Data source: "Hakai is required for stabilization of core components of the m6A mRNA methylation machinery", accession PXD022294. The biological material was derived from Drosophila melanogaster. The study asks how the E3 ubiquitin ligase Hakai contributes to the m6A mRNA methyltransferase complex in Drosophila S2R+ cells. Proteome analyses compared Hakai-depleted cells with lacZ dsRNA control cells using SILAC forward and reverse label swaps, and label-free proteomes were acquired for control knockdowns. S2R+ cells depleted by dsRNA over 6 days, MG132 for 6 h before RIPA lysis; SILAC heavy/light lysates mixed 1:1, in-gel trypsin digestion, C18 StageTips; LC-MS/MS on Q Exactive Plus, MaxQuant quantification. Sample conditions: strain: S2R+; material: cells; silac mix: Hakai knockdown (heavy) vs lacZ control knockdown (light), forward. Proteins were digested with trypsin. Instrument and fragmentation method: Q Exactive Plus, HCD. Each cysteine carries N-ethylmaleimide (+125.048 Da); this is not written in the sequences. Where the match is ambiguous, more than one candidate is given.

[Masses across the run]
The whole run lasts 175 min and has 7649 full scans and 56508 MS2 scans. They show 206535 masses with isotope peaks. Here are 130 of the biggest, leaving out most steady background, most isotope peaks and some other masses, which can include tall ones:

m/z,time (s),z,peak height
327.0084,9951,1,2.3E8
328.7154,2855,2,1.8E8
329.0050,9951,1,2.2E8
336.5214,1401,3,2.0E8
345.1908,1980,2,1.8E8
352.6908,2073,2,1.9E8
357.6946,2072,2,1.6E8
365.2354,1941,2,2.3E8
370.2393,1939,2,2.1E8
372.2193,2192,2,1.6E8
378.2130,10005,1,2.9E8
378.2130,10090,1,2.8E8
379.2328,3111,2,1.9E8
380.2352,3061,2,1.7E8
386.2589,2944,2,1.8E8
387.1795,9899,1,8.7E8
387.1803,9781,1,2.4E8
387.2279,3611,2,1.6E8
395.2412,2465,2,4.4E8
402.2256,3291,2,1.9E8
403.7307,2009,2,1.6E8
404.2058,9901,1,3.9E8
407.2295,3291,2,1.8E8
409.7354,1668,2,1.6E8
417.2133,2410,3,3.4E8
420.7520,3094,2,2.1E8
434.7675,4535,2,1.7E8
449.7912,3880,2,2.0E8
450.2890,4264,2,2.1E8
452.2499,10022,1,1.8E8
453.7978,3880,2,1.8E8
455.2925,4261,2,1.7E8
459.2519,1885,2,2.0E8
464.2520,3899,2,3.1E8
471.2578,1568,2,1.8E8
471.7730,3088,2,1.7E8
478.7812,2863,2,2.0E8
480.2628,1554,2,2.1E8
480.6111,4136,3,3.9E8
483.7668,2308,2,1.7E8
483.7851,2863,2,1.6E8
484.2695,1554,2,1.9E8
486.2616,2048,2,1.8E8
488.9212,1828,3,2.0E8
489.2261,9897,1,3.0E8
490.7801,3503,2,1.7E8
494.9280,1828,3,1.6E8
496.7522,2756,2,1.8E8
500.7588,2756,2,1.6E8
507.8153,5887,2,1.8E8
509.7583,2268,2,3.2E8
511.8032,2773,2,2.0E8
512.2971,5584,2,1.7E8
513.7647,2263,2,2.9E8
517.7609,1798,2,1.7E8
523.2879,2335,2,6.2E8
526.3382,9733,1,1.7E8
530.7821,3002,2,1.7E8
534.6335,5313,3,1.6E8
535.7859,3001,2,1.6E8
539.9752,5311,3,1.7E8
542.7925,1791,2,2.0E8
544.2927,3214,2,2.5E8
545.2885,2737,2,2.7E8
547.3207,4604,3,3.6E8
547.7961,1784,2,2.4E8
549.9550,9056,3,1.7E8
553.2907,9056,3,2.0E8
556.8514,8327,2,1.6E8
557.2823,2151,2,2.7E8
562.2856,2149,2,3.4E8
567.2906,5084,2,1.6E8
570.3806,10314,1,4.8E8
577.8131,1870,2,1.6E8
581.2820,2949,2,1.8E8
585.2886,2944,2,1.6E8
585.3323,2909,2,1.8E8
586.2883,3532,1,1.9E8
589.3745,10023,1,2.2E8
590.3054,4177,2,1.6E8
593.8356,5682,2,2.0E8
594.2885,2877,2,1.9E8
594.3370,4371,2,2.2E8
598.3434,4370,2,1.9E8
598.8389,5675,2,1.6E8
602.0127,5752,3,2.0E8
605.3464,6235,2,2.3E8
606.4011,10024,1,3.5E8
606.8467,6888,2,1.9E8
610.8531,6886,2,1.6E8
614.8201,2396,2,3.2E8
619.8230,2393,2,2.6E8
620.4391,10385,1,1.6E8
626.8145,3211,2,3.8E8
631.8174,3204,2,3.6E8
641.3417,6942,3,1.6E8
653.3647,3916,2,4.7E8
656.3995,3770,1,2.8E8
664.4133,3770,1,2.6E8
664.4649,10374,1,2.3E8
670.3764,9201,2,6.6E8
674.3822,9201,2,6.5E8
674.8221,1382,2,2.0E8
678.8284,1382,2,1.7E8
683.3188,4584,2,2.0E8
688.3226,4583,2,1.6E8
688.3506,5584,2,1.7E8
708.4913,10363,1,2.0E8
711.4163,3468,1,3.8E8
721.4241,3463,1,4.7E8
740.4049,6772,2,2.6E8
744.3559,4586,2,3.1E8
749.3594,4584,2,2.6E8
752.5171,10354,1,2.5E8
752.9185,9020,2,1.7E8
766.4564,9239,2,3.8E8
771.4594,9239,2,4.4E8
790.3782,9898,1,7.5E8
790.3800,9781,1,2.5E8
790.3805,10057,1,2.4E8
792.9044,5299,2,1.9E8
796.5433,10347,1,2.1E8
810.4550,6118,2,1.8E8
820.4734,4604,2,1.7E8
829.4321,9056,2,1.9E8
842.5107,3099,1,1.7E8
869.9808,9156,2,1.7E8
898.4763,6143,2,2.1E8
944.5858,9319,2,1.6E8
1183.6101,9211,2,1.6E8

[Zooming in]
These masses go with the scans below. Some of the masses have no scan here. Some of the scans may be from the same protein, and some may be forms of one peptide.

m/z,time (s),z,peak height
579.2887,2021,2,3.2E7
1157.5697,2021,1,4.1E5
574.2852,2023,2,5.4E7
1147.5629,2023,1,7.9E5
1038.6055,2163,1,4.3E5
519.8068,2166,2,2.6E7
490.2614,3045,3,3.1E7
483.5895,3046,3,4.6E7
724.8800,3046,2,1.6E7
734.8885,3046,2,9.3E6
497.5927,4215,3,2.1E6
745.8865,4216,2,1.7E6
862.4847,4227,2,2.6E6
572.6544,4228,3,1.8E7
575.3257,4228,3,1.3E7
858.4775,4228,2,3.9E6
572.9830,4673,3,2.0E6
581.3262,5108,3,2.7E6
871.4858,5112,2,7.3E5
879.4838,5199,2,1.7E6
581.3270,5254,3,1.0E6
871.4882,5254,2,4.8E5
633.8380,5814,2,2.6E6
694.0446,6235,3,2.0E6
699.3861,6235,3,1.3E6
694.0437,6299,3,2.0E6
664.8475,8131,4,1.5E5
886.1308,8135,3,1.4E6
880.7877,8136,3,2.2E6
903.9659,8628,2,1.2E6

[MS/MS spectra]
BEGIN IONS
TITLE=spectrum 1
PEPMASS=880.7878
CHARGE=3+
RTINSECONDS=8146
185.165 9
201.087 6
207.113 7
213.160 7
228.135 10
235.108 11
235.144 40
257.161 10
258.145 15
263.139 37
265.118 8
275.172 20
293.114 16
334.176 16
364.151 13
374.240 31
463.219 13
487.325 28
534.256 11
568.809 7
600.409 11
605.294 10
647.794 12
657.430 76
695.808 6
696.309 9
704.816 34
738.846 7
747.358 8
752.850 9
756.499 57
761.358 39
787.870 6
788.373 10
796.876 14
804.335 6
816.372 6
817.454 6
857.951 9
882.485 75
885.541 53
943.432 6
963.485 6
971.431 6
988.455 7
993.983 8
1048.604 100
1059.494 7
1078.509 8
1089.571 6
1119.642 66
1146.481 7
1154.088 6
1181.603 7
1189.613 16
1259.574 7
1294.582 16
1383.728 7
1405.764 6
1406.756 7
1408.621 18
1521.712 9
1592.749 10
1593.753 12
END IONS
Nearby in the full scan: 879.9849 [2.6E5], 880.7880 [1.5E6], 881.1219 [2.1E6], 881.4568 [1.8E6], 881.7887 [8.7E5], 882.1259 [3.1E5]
Best hit: VYAEAATKEDTDNLAYEVGLLVQK (confidence 99%)
From: Phosphoacetylglucosamine mutase (nst, Q9VTZ4)
Peak labels: internal LV-CO 185.165; internal AE 201.087; internal YA-CO 207.113; internal LV 213.160; internal NL 228.135; internal YA 235.108; a2+ 235.144; y2-H2O+ 257.161; y2-NH3+ 258.145; b2+ 263.139; internal YE-CO 265.118; y2+ 275.172; internal YE 293.114; b3+ 334.176; internal YAE 364.151; y3+ 374.240; b4+ 463.219; y4+ 487.325; b5+ 534.256; y5+ 600.409; b6+ 605.294; b12++ 647.794; y6+ 657.430; b13-H2O++ 695.808; b13-NH3++ 696.309; b13++ 704.816; b14-NH3++ 752.850; y7+ 756.499; b14++ 761.358; b15-H2O++ 787.870; b15-H2O++ M+1 788.373; b15++ 796.876; y8+ 885.541; b9+ 963.485; y9+ 1048.604; b10+ 1078.509; y20++ 1089.571; y10+ 1119.642; y21++ 1154.088; y22++ 1189.613; b12+ 1294.582; b13+ 1408.621; b14+ 1521.712; b15+ 1592.749; b15+ M+1 1593.753

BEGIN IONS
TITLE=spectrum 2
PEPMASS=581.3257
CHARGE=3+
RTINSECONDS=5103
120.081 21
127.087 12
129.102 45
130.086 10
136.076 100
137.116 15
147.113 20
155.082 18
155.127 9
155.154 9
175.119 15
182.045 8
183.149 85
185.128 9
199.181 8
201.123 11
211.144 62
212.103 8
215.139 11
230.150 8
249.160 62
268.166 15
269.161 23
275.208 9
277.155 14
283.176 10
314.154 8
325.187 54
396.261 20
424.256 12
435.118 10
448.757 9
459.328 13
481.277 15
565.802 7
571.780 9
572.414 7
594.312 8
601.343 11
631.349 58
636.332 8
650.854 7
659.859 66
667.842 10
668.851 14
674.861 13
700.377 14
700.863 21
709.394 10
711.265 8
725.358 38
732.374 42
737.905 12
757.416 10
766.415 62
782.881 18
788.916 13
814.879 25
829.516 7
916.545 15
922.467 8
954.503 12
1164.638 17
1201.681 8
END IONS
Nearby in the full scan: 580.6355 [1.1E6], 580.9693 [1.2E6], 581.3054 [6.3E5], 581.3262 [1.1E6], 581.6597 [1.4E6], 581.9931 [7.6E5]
Best hit: [+26.0157]-LAGGVGPPLTKPNSSAHL (confidence 85%)
From: Phosphoacetylglucosamine mutase (nst, Q9VTZ4)
Peak labels: internal GP-CO 127.087; internal GP 155.082; a2+ 183.149; b2+ 211.144; internal PN 212.103; internal LT 215.139; internal TK 230.150; b3+ 268.166; y2+ 269.161; b4+ 325.187; a5+ 396.261; b5+ 424.256; b6+ 481.277; y12++ 631.349; y13-H2O++ 650.854; y13++ 659.859; y14++ 709.394; y7+ 725.358; y15++ 737.905; y16-H2O++ 757.416; y16++ 766.415; y9+ 954.503; y11+ 1164.638

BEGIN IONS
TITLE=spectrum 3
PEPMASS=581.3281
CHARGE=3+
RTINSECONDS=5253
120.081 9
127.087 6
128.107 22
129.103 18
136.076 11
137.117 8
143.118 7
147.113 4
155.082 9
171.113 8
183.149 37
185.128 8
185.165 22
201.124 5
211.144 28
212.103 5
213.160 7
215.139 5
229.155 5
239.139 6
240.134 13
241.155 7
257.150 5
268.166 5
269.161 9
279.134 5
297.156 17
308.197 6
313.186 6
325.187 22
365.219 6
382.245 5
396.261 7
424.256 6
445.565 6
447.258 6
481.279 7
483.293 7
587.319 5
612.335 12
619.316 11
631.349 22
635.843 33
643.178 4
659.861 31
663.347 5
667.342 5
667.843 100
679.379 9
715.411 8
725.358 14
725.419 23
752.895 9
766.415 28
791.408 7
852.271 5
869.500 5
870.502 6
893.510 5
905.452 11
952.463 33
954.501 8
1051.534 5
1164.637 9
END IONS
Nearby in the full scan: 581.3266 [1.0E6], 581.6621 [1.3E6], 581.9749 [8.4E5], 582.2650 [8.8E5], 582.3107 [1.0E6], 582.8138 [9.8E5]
Same precursor as scan 2, but 3 min later. Recurring here: that scan's b6+, y2+, y7+, y9+, y11+, y12++, y13++ and y16++.
Best hit: [+26.0157]-LAGGVGPPLTKPNSSAHL (confidence 85%)
From: Phosphoacetylglucosamine mutase (nst, Q9VTZ4)
Peak labels: a2+ 183.149; b2+ 211.144; b3+ 268.166; y2+ 269.161; internal PPL 308.197; b4+ 325.187; internal GPPL 365.219; a5+ 396.261; b5+ 424.256; b6+ 481.279; y12++ 631.349; y13++ 659.861; y7+ 725.358; y16++ 766.415; y9+ 954.501; y11+ 1164.637

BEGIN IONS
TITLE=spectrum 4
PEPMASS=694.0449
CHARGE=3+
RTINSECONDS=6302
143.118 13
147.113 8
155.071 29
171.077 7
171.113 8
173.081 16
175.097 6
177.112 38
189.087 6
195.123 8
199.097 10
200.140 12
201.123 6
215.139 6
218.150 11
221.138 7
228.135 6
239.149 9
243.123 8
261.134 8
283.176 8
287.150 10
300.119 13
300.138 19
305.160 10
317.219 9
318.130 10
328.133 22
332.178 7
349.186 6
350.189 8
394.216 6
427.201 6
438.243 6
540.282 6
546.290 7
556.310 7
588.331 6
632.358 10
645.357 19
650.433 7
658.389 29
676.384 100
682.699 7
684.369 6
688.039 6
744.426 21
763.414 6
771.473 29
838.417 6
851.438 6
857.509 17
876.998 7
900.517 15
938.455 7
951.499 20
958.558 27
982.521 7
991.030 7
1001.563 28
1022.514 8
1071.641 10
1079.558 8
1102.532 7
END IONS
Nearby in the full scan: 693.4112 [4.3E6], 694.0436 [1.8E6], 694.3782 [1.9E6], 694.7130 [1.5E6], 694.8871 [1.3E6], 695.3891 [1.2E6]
Best hit: VCVKPEGLQTEINQVVAK (confidence 99%)
From: Phosphoacetylglucosamine mutase (nst, Q9VTZ4)
Peak labels: y1+ 147.113; y2-H2O+ 200.140; y2-NH3+ 201.123; y2+ 218.150; a2+ 300.138; y3+ 317.219; b2+ 328.133; b3+ 427.201; b9++ 540.282; y10-H2O++ 556.310; y6+ 658.389; precursor-H2O+++ 688.039; y14++ 763.414; y7+ 771.473; b7+ 838.417; y16++ 876.998; y8+ 900.517; b8+ 951.499; y17-NH3++ 982.521; y17++ 991.030; y9+ 1001.563; b9+ 1079.558

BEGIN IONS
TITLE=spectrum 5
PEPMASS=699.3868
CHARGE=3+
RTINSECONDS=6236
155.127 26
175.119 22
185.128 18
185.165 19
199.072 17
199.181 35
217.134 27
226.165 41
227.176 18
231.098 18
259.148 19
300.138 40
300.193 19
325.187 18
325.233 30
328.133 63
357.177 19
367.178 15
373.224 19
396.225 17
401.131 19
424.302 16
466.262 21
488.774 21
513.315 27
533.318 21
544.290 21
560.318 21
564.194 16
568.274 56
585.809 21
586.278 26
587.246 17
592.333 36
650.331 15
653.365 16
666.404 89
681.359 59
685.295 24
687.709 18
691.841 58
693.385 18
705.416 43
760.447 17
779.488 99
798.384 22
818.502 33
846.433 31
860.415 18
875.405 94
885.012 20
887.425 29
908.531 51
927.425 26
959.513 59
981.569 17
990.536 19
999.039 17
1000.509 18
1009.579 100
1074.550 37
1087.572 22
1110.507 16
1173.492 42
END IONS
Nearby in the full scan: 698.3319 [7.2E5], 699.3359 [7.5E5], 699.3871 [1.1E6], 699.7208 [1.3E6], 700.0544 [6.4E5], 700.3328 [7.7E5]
Relative to scan 4, the neutral mass is about 16.03 Da heavier. Shared peaks include scan 4's b2+. Shifted by that mass, divided by the ion's charge: that scan's y16++ to 885.012, y17++ to 999.039.
Best hit: VCVK[+8.0142]PEGLQTEINQVVAK[+8.0142] (confidence 99%)
From: Phosphoacetylglucosamine mutase (nst, Q9VTZ4)
Peak labels: y1+ 155.127; y2+ 226.165; internal TE 231.098; a2+ 300.138; y3+ 325.233; b2+ 328.133; internal EIN 357.177; y4+ 424.302; b9++ 544.290; y10-H2O++ 560.318; b10-H2O++ 585.809; b11-H2O++ 650.331; y6+ 666.404; precursor-H2O+++ 693.385; y7+ 779.488; b7+ 846.433; y16++ 885.012; y8+ 908.531; b8+ 959.513; y17-NH3++ 990.536; y17++ 999.039; y9+ 1009.579; b9+ 1087.572

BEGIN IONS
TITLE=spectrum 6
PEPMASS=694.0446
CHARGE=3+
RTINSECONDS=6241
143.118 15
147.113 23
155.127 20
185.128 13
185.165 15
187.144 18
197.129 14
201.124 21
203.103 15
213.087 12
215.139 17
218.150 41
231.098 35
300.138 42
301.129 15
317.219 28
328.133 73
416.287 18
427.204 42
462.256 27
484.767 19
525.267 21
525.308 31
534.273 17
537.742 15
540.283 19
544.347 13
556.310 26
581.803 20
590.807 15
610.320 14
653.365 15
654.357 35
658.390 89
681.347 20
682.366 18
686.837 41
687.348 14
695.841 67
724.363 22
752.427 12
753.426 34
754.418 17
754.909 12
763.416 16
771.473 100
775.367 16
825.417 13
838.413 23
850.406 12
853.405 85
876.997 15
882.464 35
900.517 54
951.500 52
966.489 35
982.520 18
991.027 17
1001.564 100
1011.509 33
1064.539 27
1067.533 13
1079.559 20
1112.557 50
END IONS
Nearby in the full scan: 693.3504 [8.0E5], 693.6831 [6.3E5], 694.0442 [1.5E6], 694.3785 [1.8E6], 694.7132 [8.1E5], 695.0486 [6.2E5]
The same precursor as scan 4. Recurring here: scan 4's y3+, y6+, y7+, y8+, y9+, y14++, y16++ and y17++.
Best hit: VCVKPEGLQTEINQVVAK (confidence 99%)
From: Phosphoacetylglucosamine mutase (nst, Q9VTZ4)
Peak labels: y1+ 147.113; y2-NH3+ 201.124; internal TE-CO 203.103; internal TE-H2O 213.087; y2+ 218.150; internal TE 231.098; a2+ 300.138; y3+ 317.219; b2+ 328.133; y4+ 416.287; b3+ 427.204; internal PEGLQ 525.267; b9++ 540.283; y5+ 544.347; y10-H2O++ 556.310; b10-H2O++ 581.803; b10++ 590.807; y6+ 658.390; y14-H2O++ 754.418; y14-NH3++ 754.909; y14++ 763.416; y7+ 771.473; b7+ 838.413; y16++ 876.997; b15++ 882.464; y8+ 900.517; b8+ 951.500; y17-NH3++ 982.520; y17++ 991.027; y9+ 1001.564; b9+ 1079.559

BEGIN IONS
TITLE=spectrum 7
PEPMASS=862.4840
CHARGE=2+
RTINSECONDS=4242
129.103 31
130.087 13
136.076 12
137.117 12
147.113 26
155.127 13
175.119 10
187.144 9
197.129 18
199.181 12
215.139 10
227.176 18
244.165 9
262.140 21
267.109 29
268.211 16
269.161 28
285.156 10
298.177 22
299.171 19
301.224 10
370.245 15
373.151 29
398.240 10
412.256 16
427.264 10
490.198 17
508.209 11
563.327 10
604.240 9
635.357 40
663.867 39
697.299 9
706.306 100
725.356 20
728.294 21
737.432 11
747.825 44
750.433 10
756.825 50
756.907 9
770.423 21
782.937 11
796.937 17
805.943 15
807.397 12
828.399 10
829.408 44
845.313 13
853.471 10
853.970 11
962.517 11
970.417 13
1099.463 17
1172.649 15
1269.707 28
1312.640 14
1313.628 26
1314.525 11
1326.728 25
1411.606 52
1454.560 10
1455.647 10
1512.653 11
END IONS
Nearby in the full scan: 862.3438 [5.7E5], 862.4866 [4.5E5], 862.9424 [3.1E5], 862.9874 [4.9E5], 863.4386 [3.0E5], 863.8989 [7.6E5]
Best hit: LAGGVGPPLTK[+8.0142]PNSSAHL (confidence 99%)
From: Phosphoacetylglucosamine mutase (nst, Q9VTZ4)
Peak labels: y2+ 269.161; internal AGGV 285.156; b4+ 299.171; a5+ 370.245; b5+ 398.240; y12++ 635.357; y13++ 663.867; y7+ 725.356; y16++ 770.423; b17++ 796.937; y17++ 805.943; precursor-H2O++ 853.471; precursor-NH3++ 853.970; y9+ 962.517; y11+ 1172.649; y12+ 1269.707; y13+ 1326.728

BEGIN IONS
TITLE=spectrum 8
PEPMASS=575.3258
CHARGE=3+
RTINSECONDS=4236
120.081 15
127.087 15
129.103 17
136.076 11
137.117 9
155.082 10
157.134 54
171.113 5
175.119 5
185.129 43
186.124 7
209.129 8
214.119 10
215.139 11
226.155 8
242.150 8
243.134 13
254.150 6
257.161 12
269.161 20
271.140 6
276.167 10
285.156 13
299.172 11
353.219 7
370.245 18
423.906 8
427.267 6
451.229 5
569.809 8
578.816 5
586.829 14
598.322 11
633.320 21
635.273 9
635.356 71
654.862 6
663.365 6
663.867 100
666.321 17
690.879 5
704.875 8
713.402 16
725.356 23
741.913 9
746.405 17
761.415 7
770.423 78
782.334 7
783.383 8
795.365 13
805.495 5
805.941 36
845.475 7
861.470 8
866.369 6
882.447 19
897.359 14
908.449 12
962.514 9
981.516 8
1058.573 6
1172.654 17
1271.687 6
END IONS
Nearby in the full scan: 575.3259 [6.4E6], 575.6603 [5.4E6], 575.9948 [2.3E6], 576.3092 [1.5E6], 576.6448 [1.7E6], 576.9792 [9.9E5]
Same neutral mass as scan 7, at another charge and at about the same time. Recurring here: that scan's y2+, y7+, y9+, y11+, y12++, y13++, y16++ and y17++.
Best hit: LAGGVGPPLTK[+8.0142]PNSSAHL (confidence 99%)
From: Phosphoacetylglucosamine mutase (nst, Q9VTZ4)
Peak labels: internal GP-CO 127.087; internal GP 155.082; a2+ 157.134; b2+ 185.129; y4++ 214.119; internal LT 215.139; b3+ 242.150; internal VGP 254.150; y2+ 269.161; internal GGVG 271.140; internal AGGV 285.156; b4+ 299.172; y11++ 586.829; y12++ 635.356; y13-H2O++ 654.862; y13++ 663.867; y14++ 713.402; y7+ 725.356; y15++ 741.913; y16-H2O++ 761.415; y16++ 770.423; y17++ 805.941; y8+ 861.470; y9+ 962.514; y10-NH3+ 1058.573; y11+ 1172.654

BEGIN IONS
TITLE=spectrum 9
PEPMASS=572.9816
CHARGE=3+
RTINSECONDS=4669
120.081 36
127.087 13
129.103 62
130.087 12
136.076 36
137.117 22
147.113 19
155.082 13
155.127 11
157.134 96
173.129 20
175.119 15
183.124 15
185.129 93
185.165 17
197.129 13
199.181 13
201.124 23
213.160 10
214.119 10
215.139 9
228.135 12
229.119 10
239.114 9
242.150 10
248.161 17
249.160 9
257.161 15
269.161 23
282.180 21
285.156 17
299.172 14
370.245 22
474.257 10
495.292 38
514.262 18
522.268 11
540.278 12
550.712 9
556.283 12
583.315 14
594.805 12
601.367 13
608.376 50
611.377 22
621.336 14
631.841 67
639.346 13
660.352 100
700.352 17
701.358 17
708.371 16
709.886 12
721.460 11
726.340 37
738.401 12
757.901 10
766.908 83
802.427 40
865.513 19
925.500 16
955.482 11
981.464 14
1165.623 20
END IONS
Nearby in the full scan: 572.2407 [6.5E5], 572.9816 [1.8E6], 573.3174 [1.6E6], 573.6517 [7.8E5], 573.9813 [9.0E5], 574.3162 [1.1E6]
Compared with scan 7, the neutral mass is about 7.03 Da lighter. Shared peaks include scan 7's b4+ and y2+. Shifted by that mass, divided by the ion's charge: that scan's y9+ to 955.482, y11+ to 1165.623, y12++ to 631.841, y13++ to 660.352, y16++ to 766.908.
Best hit: LAGGVGPPLTKPN[+0.9840]SSAHL (confidence 98%)
From: Phosphoacetylglucosamine mutase (nst, Q9VTZ4)
Peak labels: internal GP-CO 127.087; internal GP 155.082; a2+ 157.134; b2+ 185.129; internal LT-H2O 197.129; y4++ 214.119; internal LT 215.139; b3+ 242.150; y2+ 269.161; internal AGGV 285.156; b4+ 299.172; y5+ 514.262; y11++ 583.315; y12++ 631.841; y13++ 660.352; y14++ 709.886; y7+ 726.340; y15++ 738.401; y16-H2O++ 757.901; y16++ 766.908; y17++ 802.427; y9+ 955.482; y11+ 1165.623

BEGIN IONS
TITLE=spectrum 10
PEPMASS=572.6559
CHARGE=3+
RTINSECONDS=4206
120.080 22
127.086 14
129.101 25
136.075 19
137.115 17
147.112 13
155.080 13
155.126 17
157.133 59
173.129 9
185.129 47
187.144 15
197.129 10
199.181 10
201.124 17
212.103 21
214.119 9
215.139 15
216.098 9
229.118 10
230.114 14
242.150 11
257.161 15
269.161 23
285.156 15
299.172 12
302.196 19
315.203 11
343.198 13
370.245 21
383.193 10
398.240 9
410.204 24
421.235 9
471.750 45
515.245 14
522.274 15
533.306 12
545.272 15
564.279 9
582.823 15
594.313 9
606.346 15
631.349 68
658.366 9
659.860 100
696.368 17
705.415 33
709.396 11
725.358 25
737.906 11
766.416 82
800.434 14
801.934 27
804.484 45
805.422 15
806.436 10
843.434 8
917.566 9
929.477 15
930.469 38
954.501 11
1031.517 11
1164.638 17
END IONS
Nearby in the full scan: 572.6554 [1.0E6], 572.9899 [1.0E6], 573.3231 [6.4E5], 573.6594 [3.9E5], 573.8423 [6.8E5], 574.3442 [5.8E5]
Against scan 9, the neutral mass is about 0.98 Da lighter. Recurring here: scan 9's b2+, b3+, b4+, y2+ and y4++. Shifted by that mass, divided by the ion's charge: scan 9's y7+ to 725.358, y9+ to 954.501, y11+ to 1164.638, y11++ to 582.823, y12++ to 631.349.
Best hit: LAGGVGPPLTKPNSSAHL (confidence 99%)
From: Phosphoacetylglucosamine mutase (nst, Q9VTZ4)
Peak labels: internal GP-CO 127.086; internal GP 155.080; a2+ 157.133; b2+ 185.129; internal PN 212.103; y4++ 214.119; b3+ 242.150; y2+ 269.161; internal AGGV 285.156; b4+ 299.172; a5+ 370.245; b5+ 398.240; y11++ 582.823; y12++ 631.349; y13++ 659.860; y14++ 709.396; y7+ 725.358; y15++ 737.906; y16++ 766.416; y17++ 801.934; y9+ 954.501; y11+ 1164.638
Probable second peptide in the scan: ITSFYATVSR, 2+, precursor 572.81. Ions: b2+ 215.139; y5+ 533.306; y6+ 696.368; y7+ 843.434; y8+ 930.469; y9+ 1031.517

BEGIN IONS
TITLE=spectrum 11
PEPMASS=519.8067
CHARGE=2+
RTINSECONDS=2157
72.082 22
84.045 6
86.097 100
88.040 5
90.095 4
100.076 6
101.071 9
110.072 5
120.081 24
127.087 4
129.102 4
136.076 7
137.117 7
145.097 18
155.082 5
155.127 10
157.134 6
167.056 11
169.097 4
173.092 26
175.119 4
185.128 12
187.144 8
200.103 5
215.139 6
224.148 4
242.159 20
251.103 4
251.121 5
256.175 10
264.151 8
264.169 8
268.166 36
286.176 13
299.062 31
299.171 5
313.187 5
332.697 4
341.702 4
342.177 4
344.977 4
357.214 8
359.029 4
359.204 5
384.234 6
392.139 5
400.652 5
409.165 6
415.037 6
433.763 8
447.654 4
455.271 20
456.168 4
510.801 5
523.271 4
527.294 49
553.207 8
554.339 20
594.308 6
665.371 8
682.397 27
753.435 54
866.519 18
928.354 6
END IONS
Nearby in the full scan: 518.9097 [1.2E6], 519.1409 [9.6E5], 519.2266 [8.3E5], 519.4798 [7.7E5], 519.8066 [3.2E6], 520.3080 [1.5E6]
Best hit: ATIAQVAQTK[+8.0142] (confidence 99%)
From: Phosphoacetylglucosamine mutase (nst, Q9VTZ4)
Peak labels: V immonium 72.082; Q-NH3 immonium 84.045; L/I immonium 86.097; Q immonium 101.071; y1-H2O+ 137.117; a2+ 145.097; b2-H2O+ 155.082; y1+ 155.127; internal IA-CO 157.134; b2+ 173.092; internal IA 185.128; internal TI-CO 187.144; internal AQ 200.103; internal TI 215.139; y2+ 256.175; b3-H2O+ 268.166; b3+ 286.176; internal AQV 299.171; internal IAQ 313.187; y6-H2O++ 332.697; y6++ 341.702; b4+ 357.214; y3+ 384.234; y8++ 433.763; y4+ 455.271; precursor-H2O++ 510.801; y5+ 554.339; y6-NH3+ 665.371; y6+ 682.397; y7+ 753.435; y8+ 866.519

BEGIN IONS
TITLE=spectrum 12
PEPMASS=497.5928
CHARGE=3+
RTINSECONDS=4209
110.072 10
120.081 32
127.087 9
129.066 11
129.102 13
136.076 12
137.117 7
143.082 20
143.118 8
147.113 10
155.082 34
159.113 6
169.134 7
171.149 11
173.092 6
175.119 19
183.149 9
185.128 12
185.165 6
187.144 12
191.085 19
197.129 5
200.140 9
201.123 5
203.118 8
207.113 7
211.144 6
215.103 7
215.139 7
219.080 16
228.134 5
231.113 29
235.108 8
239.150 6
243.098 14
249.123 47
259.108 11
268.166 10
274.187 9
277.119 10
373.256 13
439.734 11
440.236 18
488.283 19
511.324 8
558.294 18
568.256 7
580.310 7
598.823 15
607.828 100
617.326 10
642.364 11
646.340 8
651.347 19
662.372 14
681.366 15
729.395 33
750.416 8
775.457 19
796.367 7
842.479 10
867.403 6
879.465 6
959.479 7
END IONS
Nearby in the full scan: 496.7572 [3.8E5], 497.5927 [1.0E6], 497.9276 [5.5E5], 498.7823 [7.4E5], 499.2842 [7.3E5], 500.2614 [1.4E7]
Best hit: [+42.0106]-SFVRPSGTEDVVR (confidence 85%)
From: Phosphoacetylglucosamine mutase (nst, Q9VTZ4)
Peak labels: F immonium 120.081; y1+ 175.119; a2+ 249.123; b2-H2O+ 259.108; y2+ 274.187; b2+ 277.119; y3+ 373.256; y4+ 488.283; y10++ 558.294; y11-H2O++ 598.823; y11++ 607.828; y5+ 617.326; y12++ 681.366; y9+ 959.479

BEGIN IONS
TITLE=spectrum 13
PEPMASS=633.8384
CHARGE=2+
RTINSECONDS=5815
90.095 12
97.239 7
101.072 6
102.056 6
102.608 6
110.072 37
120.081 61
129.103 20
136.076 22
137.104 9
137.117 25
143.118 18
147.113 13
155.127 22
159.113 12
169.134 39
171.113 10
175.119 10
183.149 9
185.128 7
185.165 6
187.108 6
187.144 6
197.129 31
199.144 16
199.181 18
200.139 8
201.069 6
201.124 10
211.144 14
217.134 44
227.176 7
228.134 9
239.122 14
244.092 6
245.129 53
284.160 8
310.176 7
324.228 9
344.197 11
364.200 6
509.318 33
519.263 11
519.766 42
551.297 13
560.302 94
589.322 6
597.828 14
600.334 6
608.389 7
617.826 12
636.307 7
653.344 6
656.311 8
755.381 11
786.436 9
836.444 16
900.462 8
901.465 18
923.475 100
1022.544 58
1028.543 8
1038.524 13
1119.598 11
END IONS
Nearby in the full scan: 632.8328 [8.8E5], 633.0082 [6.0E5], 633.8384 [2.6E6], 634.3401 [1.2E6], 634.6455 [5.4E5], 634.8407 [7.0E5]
Best hit: FPVSCVPTGVK[+8.0142] (confidence 99%)
From: Phosphoacetylglucosamine mutase (nst, Q9VTZ4)
Peak labels: F immonium 120.081; y1-H2O+ 137.117; y1+ 155.127; internal VS-CO 159.113; internal PV-CO 169.134; internal VS 187.108; internal PV 197.129; a2+ 217.134; b2+ 245.129; internal PVS 284.160; b3+ 344.197; y5+ 509.318; y10-H2O++ 551.297; y10++ 560.302; y6+ 608.389; y7+ 836.444; y8+ 923.475; y9+ 1022.544; y10+ 1119.598

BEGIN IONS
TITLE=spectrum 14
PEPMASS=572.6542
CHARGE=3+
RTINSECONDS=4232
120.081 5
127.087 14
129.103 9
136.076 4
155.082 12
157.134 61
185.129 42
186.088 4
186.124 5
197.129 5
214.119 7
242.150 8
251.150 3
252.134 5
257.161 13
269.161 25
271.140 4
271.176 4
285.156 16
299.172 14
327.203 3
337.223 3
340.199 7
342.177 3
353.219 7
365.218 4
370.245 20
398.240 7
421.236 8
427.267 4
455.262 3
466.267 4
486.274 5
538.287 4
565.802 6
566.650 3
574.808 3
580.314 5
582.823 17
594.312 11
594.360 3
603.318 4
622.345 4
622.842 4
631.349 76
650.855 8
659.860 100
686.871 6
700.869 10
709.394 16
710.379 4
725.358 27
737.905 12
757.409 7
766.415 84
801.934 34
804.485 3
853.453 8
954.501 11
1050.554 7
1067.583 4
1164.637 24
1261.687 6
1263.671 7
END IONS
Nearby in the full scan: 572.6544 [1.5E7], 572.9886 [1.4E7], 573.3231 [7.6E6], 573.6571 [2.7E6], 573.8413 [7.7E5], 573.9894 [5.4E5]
The same precursor as scan 10 and at about the same time. The peaks in common include that scan's y11+, y11++, y12++, y13++, y14++, y15++, y16++ and y17++.
Best hit: LAGGVGPPLTKPNSSAHL (confidence 99%)
From: Phosphoacetylglucosamine mutase (nst, Q9VTZ4)
Peak labels: internal GP-CO 127.087; internal GP 155.082; a2+ 157.134; b2+ 185.129; internal AGG 186.088; y4++ 214.119; b3+ 242.150; y2-H2O+ 251.150; internal GPP 252.134; y2+ 269.161; internal GGVG 271.140; a4+ 271.176; internal AGGV 285.156; b4+ 299.172; internal TKP 327.203; y3+ 340.199; internal GPPL 365.218; a5+ 370.245; b5+ 398.240; a6+ 427.267; b6+ 455.262; precursor-H2O+++ 566.650; y11++ 582.823; y12-H2O++ 622.345; y12-NH3++ 622.842; y12++ 631.349; y13-H2O++ 650.855; y13++ 659.860; y14++ 709.394; y7+ 725.358; y15++ 737.905; y16-H2O++ 757.409; y16++ 766.415; y17++ 801.934; y8+ 853.453; y9+ 954.501; y10-NH3+ 1050.554; y10+ 1067.583; y11+ 1164.637; y12+ 1261.687

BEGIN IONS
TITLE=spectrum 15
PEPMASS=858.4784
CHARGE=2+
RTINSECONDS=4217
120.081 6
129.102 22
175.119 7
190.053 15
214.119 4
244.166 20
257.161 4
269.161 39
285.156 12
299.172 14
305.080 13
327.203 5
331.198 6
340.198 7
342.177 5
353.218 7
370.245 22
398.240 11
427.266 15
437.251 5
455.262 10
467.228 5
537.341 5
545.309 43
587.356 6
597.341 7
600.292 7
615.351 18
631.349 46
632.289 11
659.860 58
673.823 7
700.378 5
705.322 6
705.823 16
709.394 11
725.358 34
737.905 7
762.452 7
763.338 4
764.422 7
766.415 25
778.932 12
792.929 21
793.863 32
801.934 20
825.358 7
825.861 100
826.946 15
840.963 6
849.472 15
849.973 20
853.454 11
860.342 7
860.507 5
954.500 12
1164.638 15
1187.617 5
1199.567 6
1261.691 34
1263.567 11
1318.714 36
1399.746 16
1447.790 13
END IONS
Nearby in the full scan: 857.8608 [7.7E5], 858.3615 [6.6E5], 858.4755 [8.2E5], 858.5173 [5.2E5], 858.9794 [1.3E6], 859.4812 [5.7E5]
The same neutral mass as scan 14, at another charge and at about the same time. The peaks in common include that scan's y11+, y12+, y12++, y13++, y14++, y15++, y16++ and y17++.
Best hit: LAGGVGPPLTKPNSSAHL (confidence 99%)
From: Phosphoacetylglucosamine mutase (nst, Q9VTZ4)
Peak labels: internal GGV 214.119; y2+ 269.161; internal AGGV 285.156; b4+ 299.172; internal TKP 327.203; y3+ 340.198; a5+ 370.245; b5+ 398.240; a6+ 427.266; b6-H2O+ 437.251; b6+ 455.262; internal PPLTK 537.341; y12++ 631.349; y13++ 659.860; y14++ 709.394; y7+ 725.358; y15++ 737.905; b9+ 762.452; y16++ 766.415; b17++ 792.929; y17++ 801.934; precursor-H2O++ 849.472; precursor-H2O++ M+1 849.973; y8+ 853.454; y9+ 954.500; y11+ 1164.638; y12+ 1261.691; y13+ 1318.714; b16+ 1447.790

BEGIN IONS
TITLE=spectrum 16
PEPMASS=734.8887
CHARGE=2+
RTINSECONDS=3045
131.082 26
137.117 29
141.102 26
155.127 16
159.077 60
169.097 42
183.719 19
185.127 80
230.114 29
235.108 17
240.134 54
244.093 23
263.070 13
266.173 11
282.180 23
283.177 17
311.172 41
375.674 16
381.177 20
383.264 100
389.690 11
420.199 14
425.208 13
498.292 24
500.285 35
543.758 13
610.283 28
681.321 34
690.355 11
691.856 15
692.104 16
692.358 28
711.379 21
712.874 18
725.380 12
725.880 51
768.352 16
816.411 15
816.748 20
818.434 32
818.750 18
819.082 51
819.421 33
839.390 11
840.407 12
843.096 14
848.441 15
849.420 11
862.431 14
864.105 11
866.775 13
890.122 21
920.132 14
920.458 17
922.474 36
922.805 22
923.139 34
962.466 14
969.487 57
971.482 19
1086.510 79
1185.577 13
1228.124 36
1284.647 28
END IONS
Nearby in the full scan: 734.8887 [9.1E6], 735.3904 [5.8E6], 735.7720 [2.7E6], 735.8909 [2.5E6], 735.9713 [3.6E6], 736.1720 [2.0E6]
Best hit: SFVR[+10.0083]PSGTEDVVR[+10.0083] (confidence 99%)
From: Phosphoacetylglucosamine mutase (nst, Q9VTZ4)
Peak labels: y1+ 185.127; b2+ 235.108; y3+ 383.264; y4+ 498.292; b4+ 500.285; b10++ 543.758; precursor-H2O++ 725.880; y9+ 969.487; b9+ 971.482; b10+ 1086.510; b11+ 1185.577; b12+ 1284.647

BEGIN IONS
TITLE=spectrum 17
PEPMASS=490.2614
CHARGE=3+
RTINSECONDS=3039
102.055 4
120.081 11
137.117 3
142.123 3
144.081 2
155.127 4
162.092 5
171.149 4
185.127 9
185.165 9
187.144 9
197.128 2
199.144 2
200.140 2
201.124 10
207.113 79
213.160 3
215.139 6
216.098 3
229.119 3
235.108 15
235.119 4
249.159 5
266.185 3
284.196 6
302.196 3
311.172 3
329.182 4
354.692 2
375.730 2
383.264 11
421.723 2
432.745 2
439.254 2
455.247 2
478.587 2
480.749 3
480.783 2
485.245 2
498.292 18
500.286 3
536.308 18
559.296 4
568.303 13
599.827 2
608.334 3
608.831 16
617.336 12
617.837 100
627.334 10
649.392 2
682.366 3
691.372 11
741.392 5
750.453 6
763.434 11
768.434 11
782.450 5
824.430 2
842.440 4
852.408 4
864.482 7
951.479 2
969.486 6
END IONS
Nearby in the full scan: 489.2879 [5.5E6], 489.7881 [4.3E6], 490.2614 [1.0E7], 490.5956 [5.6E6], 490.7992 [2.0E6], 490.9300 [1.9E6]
Same neutral mass as scan 16, at another charge and at about the same time. Shared peaks include scan 16's b2+, b4+, y1+, y3+, y4+ and y9+.
Best hit: SFVR[+10.0083]PSGTEDVVR[+10.0083] (confidence 99%)
From: Phosphoacetylglucosamine mutase (nst, Q9VTZ4)
Peak labels: E immonium 102.055; F immonium 120.081; internal VV-CO 171.149; y1+ 185.127; internal VV 199.144; a2+ 207.113; b2+ 235.108; y2-H2O+ 266.185; y2+ 284.196; y3+ 383.264; b8++ 421.723; y9++ 485.245; y4+ 498.292; b4+ 500.286; y10-H2O++ 559.296; y10++ 568.303; y11-H2O++ 608.831; y11++ 617.837; y5+ 627.334; y12-H2O++ 682.366; y12++ 691.372; b7+ 741.392; b8-H2O+ 824.430; b8+ 842.440; y9-H2O+ 951.479; y9+ 969.486

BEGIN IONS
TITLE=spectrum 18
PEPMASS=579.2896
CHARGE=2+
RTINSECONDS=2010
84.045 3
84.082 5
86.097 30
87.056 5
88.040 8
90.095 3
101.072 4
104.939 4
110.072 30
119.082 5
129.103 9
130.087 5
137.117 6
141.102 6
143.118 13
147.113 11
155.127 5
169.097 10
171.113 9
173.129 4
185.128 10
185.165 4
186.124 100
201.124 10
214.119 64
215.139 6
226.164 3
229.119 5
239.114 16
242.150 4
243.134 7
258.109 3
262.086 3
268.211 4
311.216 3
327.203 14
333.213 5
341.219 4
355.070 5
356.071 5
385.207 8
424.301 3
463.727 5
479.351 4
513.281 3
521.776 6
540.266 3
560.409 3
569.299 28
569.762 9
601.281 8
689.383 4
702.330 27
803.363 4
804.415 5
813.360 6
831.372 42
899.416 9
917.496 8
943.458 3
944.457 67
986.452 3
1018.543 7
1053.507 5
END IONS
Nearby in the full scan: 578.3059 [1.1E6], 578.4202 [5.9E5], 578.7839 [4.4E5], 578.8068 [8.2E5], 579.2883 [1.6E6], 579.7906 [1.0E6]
Best hit: NVIETTDAER[+10.0083] (confidence 99%)
From: Phosphoacetylglucosamine mutase (nst, Q9VTZ4)
Peak labels: E-H2O immonium 84.045; L/I immonium 86.097; a1+ 87.056; D immonium 88.040; y1+ 185.128; a2+ 186.124; b2+ 214.119; internal IE-CO 215.139; internal IE 243.134; b3+ 327.203; y3+ 385.207; y8-H2O++ 463.727; b5-NH3+ 540.266; y5+ 601.281; y6+ 702.330; y7-H2O+ 813.360; y7+ 831.372; y8+ 944.457

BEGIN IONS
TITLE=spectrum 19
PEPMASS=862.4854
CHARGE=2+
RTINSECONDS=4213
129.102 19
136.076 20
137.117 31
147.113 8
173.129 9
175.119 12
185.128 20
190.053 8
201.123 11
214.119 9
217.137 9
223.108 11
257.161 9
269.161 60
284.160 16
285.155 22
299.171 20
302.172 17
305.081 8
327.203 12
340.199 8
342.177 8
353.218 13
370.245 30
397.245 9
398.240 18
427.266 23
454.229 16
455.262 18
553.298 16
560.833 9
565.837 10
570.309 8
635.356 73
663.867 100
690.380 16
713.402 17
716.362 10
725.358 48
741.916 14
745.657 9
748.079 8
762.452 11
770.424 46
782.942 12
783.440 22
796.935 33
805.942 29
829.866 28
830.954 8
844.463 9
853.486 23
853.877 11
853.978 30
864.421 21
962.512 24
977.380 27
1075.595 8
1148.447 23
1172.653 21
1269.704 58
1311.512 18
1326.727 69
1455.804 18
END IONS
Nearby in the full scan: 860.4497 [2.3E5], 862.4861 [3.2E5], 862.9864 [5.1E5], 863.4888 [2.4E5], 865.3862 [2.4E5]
Same neutral mass as scan 8, at another charge and at about the same time. Shared peaks include scan 8's y9+, y11+, y12++, y13++, y14++, y15++, y16++ and y17++.
Best hit: LAGGVGPPLTK[+8.0142]PNSSAHL (confidence 99%)
From: Phosphoacetylglucosamine mutase (nst, Q9VTZ4)
Peak labels: b2+ 185.128; internal GGV 214.119; y2+ 269.161; internal AGGV 285.155; b4+ 299.171; y3+ 340.199; a5+ 370.245; b5+ 398.240; a6+ 427.266; b6+ 455.262; y12++ 635.356; y13++ 663.867; y14++ 713.402; y7+ 725.358; y15++ 741.916; b9+ 762.452; y16++ 770.424; b17++ 796.935; y17++ 805.942; precursor-H2O++ 853.486; precursor-NH3++ 853.978; y9+ 962.512; y10+ 1075.595; y11+ 1172.653; y12+ 1269.704; y13+ 1326.727; b16+ 1455.804

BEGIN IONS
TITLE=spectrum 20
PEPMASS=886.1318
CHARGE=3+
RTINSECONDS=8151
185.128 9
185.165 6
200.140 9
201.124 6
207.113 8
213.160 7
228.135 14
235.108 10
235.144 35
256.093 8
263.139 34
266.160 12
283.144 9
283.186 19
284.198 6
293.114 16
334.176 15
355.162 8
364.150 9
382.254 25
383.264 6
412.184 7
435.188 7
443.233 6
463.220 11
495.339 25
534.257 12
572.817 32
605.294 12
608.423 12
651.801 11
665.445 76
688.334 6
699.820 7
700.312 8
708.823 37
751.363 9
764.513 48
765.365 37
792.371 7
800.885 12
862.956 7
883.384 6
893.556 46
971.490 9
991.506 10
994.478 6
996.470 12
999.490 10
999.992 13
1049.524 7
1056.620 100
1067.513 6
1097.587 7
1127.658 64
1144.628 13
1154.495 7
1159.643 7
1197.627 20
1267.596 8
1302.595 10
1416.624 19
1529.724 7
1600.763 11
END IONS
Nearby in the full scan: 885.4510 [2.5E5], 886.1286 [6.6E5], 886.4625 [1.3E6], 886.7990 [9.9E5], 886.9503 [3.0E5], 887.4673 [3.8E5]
Relative to scan 1, the neutral mass is about 16.03 Da heavier. The peaks in common include that scan's b2+, b3+, b4+, b5+ and b6+. Shifted by that mass, divided by the ion's charge: scan 1's y20++ to 1097.587, y22++ to 1197.627.
Best hit: VYAEAATK[+8.0142]EDTDNLAYEVGLLVQK[+8.0142] (confidence 99%)
From: Phosphoacetylglucosamine mutase (nst, Q9VTZ4)
Peak labels: internal LA 185.128; internal LV-CO 185.165; internal NL-CO 200.140; internal YA-CO 207.113; internal LV 213.160; internal NL 228.135; internal YA 235.108; a2+ 235.144; b2+ 263.139; y2-NH3+ 266.160; y2+ 283.186; internal GLL 284.198; internal YE 293.114; b3+ 334.176; internal YAE 364.150; y3+ 382.254; internal VGLL 383.264; internal YAEA 435.188; b4+ 463.220; y4+ 495.339; b5+ 534.257; b6+ 605.294; y5+ 608.423; b12++ 651.801; y6+ 665.445; b7-H2O+ 688.334; b13-H2O++ 699.820; b13-NH3++ 700.312; b13++ 708.823; y7+ 764.513; b14++ 765.365; b15-NH3++ 792.371; b15++ 800.885; y8+ 893.556; b9+ 971.490; b18++ 996.470; y9+ 1056.620; y20++ 1097.587; y10+ 1127.658; y22++ 1197.627; b12+ 1302.595; b14+ 1529.724; b15+ 1600.763

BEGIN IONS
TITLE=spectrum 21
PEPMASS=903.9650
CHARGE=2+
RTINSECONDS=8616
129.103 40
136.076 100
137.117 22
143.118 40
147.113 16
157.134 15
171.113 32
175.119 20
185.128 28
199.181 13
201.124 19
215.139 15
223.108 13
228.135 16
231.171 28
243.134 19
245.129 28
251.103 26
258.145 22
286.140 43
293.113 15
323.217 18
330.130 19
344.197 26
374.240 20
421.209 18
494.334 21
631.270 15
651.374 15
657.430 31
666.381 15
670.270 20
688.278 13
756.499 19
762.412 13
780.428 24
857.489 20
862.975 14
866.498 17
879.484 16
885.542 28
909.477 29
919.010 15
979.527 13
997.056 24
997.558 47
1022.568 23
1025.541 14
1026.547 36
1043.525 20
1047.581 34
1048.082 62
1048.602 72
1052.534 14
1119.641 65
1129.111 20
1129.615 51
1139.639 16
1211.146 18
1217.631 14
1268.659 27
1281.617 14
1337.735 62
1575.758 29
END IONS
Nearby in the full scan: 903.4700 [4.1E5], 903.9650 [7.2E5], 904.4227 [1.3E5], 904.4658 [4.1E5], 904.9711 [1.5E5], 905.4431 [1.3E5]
Compared with scan 1, the neutral mass is about 833.43 Da lighter. The peaks in common include scan 1's y3+, y6+, y7+, y8+, y9+ and y10+. Shifted by that mass: that scan's b14+ to 688.278 (b6+ here).
Best hit: EDTDNLAYEVGLLVQK (confidence 90%)
From: Phosphoacetylglucosamine mutase (nst, Q9VTZ4)
Peak labels: y1-H2O+ 129.103; Y immonium 136.076; y1+ 147.113; y2-NH3+ 258.145; internal EVG 286.140; y3+ 374.240; y6+ 657.430; b6-H2O+ 670.270; b6+ 688.278; y7+ 756.499; y8+ 885.542; y9+ 1048.602; y10+ 1119.641

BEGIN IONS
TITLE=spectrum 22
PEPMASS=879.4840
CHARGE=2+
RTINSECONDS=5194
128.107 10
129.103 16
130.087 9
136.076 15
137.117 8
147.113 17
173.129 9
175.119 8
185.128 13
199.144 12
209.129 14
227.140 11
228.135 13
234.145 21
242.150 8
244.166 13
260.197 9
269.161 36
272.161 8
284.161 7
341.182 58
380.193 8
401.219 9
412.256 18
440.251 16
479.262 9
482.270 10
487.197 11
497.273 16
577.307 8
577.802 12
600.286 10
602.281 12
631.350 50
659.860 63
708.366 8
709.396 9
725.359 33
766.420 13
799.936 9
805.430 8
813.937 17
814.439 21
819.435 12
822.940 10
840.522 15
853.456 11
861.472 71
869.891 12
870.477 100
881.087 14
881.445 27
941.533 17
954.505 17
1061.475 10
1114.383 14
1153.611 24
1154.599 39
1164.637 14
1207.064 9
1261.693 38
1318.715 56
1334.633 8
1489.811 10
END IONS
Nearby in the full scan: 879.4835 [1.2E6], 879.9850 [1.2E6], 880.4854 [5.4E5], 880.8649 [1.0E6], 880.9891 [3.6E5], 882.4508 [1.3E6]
Relative to scan 10, the neutral mass is about 42.01 Da heavier. Recurring here: that scan's y2+, y7+, y9+, y11+, y12++, y13++, y14++ and y16++. Shifted by that mass: that scan's b2+ to 227.140, b3+ to 284.161, b4+ to 341.182, b5+ to 440.251.
Best hit: [+42.0106]-LAGGVGPPLTKPNSSAHL (confidence 50%)
From: Phosphoacetylglucosamine mutase (nst, Q9VTZ4), if the peptide is right
Peak labels: a1+ 128.107; a2+ 199.144; b2-H2O+ 209.129; b2+ 227.140; y2+ 269.161; b3+ 284.161; b4+ 341.182; a5+ 412.256; b5+ 440.251; b6-H2O+ 479.262; b6+ 497.273; y12++ 631.350; y13++ 659.860; y14++ 709.396; y7+ 725.359; y16++ 766.420; b17++ 813.937; b17++ M+1 814.439; y8+ 853.456; precursor-H2O++ 870.477; y9+ 954.505; y11+ 1164.637; y12+ 1261.693; y13+ 1318.715; b16+ 1489.811

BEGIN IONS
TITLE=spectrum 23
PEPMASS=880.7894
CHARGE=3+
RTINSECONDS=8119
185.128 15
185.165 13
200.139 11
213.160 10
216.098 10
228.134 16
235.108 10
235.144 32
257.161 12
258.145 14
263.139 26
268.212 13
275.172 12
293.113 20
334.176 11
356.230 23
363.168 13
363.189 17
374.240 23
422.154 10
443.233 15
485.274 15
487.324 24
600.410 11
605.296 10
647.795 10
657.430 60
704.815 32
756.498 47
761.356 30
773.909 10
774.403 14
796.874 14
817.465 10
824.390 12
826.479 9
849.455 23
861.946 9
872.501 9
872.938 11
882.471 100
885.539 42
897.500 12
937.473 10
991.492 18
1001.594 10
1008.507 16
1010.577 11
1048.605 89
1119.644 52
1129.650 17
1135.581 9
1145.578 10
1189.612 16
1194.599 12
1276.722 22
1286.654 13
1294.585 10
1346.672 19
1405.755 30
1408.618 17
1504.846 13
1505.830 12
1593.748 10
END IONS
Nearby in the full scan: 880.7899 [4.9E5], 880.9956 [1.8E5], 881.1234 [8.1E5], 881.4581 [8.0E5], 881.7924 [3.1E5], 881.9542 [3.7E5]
The same precursor as scan 1 and at about the same time. Recurring here: that scan's y4+, y5+, y6+, y7+, y8+, y9+, y10+ and y22++.
Best hit: VYAEAATKEDTDNLAYEVGLLVQK (confidence 99%)
From: Phosphoacetylglucosamine mutase (nst, Q9VTZ4)
Peak labels: internal LA 185.128; internal LV-CO 185.165; internal NL-CO 200.139; internal LV 213.160; internal NL 228.134; internal YA 235.108; a2+ 235.144; y2-NH3+ 258.145; b2+ 263.139; y2+ 275.172; internal YE 293.113; b3+ 334.176; y3+ 374.240; y4+ 487.324; y5+ 600.410; b6+ 605.296; b12++ 647.795; y6+ 657.430; b13++ 704.815; y7+ 756.498; b14++ 761.356; b15++ 796.874; y8+ 885.539; y9+ 1048.605; y10+ 1119.644; y21-NH3++ 1145.578; y22++ 1189.612; b12+ 1294.585; b13+ 1408.618
Probable second peptide in the scan: GAKVEFQDALLLLSEK, 2+, precursor 881.00. Ions: b3+ 257.161; b4+ 356.230; y3+ 363.189; b5+ 485.274; y9+ 1001.594; y10+ 1129.650; y11+ 1276.722; y12+ 1405.755

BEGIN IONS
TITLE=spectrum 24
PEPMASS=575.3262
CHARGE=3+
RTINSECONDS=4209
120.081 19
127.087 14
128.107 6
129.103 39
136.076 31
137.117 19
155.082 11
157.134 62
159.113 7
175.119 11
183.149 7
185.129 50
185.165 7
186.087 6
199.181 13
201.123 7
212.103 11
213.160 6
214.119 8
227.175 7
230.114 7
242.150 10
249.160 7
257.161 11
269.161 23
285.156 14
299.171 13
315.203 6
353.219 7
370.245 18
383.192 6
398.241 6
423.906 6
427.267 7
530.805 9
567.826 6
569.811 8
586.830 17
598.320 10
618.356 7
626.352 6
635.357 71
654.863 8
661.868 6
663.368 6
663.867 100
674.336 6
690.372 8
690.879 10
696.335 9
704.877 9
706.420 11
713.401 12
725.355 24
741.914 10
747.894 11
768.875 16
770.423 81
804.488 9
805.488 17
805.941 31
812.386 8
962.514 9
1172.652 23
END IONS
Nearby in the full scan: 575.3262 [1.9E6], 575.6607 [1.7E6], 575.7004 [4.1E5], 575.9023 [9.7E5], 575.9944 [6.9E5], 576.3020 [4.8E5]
Same neutral mass as scan 19, at another charge and at about the same time. Shared peaks include scan 19's y9+, y11+, y12++, y13++, y14++, y15++, y16++ and y17++.
Best hit: LAGGVGPPLTK[+8.0142]PNSSAHL (confidence 99%)
From: Phosphoacetylglucosamine mutase (nst, Q9VTZ4)
Peak labels: internal GP-CO 127.087; internal GP 155.082; a2+ 157.134; b2+ 185.129; internal AGG 186.087; internal PN 212.103; y4++ 214.119; b3+ 242.150; y2+ 269.161; internal AGGV 285.156; b4+ 299.171; a5+ 370.245; b5+ 398.241; y11++ 586.830; y12-H2O++ 626.352; y12++ 635.357; y13-H2O++ 654.863; y13++ 663.867; y14++ 713.401; y7+ 725.355; y15++ 741.914; y16++ 770.423; y17++ 805.941; y9+ 962.514; y11+ 1172.652

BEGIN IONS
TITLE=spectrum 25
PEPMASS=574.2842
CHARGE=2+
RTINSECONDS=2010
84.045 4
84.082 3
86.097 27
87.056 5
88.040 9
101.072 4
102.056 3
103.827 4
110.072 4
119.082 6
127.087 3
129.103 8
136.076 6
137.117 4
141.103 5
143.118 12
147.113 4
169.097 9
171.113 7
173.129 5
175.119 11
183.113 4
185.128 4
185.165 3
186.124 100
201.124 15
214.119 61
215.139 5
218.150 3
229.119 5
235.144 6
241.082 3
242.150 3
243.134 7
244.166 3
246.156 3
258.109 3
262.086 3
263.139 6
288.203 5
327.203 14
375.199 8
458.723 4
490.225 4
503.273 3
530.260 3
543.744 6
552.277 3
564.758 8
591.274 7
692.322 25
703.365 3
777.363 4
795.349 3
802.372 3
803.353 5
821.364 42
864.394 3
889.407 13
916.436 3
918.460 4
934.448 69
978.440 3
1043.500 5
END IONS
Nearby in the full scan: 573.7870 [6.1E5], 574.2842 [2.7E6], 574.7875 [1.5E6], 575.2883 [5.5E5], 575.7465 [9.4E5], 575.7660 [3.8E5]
Compared with scan 18, this peptide measures about 10.01 Da lighter. Shared peaks include scan 18's b2+ and b3+. Moved by the same mass: scan 18's y1+ to 175.119, y3+ to 375.199, y5+ to 591.274, y6+ to 692.322, y7+ to 821.364.
Best hit: NVIETTDAER (confidence 99%)
From: Phosphoacetylglucosamine mutase (nst, Q9VTZ4)
Peak labels: E-H2O immonium 84.045; L/I immonium 86.097; a1+ 87.056; D immonium 88.040; E immonium 102.056; y1+ 175.119; a2+ 186.124; b2+ 214.119; internal IE-CO 215.139; internal IE 243.134; b3+ 327.203; y3+ 375.199; y8-H2O++ 458.723; y4+ 490.225; y5+ 591.274; y6+ 692.322; y7-H2O+ 803.353; y7+ 821.364; y8-H2O+ 916.436; y8+ 934.448

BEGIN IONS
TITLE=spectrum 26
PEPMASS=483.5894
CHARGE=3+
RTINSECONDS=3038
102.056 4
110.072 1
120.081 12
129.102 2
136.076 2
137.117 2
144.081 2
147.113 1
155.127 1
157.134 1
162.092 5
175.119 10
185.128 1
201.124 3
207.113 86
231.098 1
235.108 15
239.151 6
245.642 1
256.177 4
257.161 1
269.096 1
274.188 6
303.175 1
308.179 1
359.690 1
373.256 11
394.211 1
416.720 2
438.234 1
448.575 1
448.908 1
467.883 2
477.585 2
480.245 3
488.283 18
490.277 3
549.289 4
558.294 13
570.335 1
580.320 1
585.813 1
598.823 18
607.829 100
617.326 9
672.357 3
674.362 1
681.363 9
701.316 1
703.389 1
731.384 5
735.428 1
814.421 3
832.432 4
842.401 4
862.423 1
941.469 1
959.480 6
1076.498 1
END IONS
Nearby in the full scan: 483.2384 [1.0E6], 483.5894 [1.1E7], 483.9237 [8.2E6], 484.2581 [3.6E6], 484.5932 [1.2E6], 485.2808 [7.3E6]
Compared with scan 17, the neutral mass is about 20.02 Da lighter. Recurring here: scan 17's b2+. Moved by the same mass, divided by the ion's charge: that scan's y10++ to 558.294, y11++ to 607.829, y12++ to 681.363.
Best hit: SFVRPSGTEDVVR (confidence 99%)
From: Phosphoacetylglucosamine mutase (nst, Q9VTZ4)
Peak labels: E immonium 102.056; F immonium 120.081; y1+ 175.119; a2+ 207.113; internal TE 231.098; b2+ 235.108; b4++ 245.642; y2-H2O+ 256.177; y2-NH3+ 257.161; y2+ 274.188; y6++ 359.690; y3+ 373.256; b8++ 416.720; precursor-H2O+++ 477.585; y9++ 480.245; y4+ 488.283; b4+ 490.277; y10-H2O++ 549.289; y10++ 558.294; y11-H2O++ 598.823; y11++ 607.829; y5+ 617.326; y12-H2O++ 672.357; b6+ 674.362; y12++ 681.363; a7+ 703.389; b7+ 731.384; b8-H2O+ 814.421; b8+ 832.432; y8+ 862.423; y9-H2O+ 941.469; y9+ 959.480; b10+ 1076.498

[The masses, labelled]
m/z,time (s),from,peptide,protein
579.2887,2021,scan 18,NVIETTDAER[+10.0083],nst
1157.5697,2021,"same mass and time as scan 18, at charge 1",NVIETTDAER[+10.0083],nst
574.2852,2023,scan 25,NVIETTDAER,nst
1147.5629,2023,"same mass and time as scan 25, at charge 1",NVIETTDAER,nst
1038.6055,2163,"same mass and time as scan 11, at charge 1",ATIAQVAQTK[+8.0142],nst
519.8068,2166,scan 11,ATIAQVAQTK[+8.0142],nst
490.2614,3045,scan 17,SFVR[+10.0083]PSGTEDVVR[+10.0083],nst
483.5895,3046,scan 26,SFVRPSGTEDVVR,nst
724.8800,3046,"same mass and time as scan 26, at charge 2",SFVRPSGTEDVVR,nst
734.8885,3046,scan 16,SFVR[+10.0083]PSGTEDVVR[+10.0083],nst
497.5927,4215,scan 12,[+42.0106]-SFVRPSGTEDVVR,nst
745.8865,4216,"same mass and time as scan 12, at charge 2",[+42.0106]-SFVRPSGTEDVVR,nst
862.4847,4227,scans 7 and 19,LAGGVGPPLTK[+8.0142]PNSSAHL,nst
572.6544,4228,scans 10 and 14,LAGGVGPPLTKPNSSAHL,nst
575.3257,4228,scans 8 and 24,LAGGVGPPLTK[+8.0142]PNSSAHL,nst
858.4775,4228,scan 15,LAGGVGPPLTKPNSSAHL,nst
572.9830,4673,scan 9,LAGGVGPPLTKPN[+0.9840]SSAHL,nst
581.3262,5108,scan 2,[+26.0157]-LAGGVGPPLTKPNSSAHL,nst
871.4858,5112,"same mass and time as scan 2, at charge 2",[+26.0157]-LAGGVGPPLTKPNSSAHL,nst
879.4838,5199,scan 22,[+42.0106]-LAGGVGPPLTKPNSSAHL (uncertain),"nst, if the peptide is right"
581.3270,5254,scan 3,[+26.0157]-LAGGVGPPLTKPNSSAHL,nst
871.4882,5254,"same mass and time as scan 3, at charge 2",[+26.0157]-LAGGVGPPLTKPNSSAHL,nst
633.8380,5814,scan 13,FPVSCVPTGVK[+8.0142],nst
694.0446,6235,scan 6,VCVKPEGLQTEINQVVAK,nst
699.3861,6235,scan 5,VCVK[+8.0142]PEGLQTEINQVVAK[+8.0142],nst
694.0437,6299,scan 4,VCVKPEGLQTEINQVVAK,nst
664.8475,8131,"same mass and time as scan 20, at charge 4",VYAEAATK[+8.0142]EDTDNLAYEVGLLVQK[+8.0142],nst
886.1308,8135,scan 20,VYAEAATK[+8.0142]EDTDNLAYEVGLLVQK[+8.0142],nst
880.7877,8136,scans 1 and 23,VYAEAATKEDTDNLAYEVGLLVQK,nst
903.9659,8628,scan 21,EDTDNLAYEVGLLVQK,nst

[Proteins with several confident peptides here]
- Scans 1, 2, 3, 4, 5, 6, 7, 8, 9, 10, 11, 12, 13, 14, 15, 16, 17, 18, 19, 20, 21, 23, 24, 25 and 26: 8 peptides of Phosphoacetylglucosamine mutase (nst, Q9VTZ4). These scans cover residues 351-361, 392-401, 462-489 and 495-549 of its 549 residues. Scan 22 may belong here too.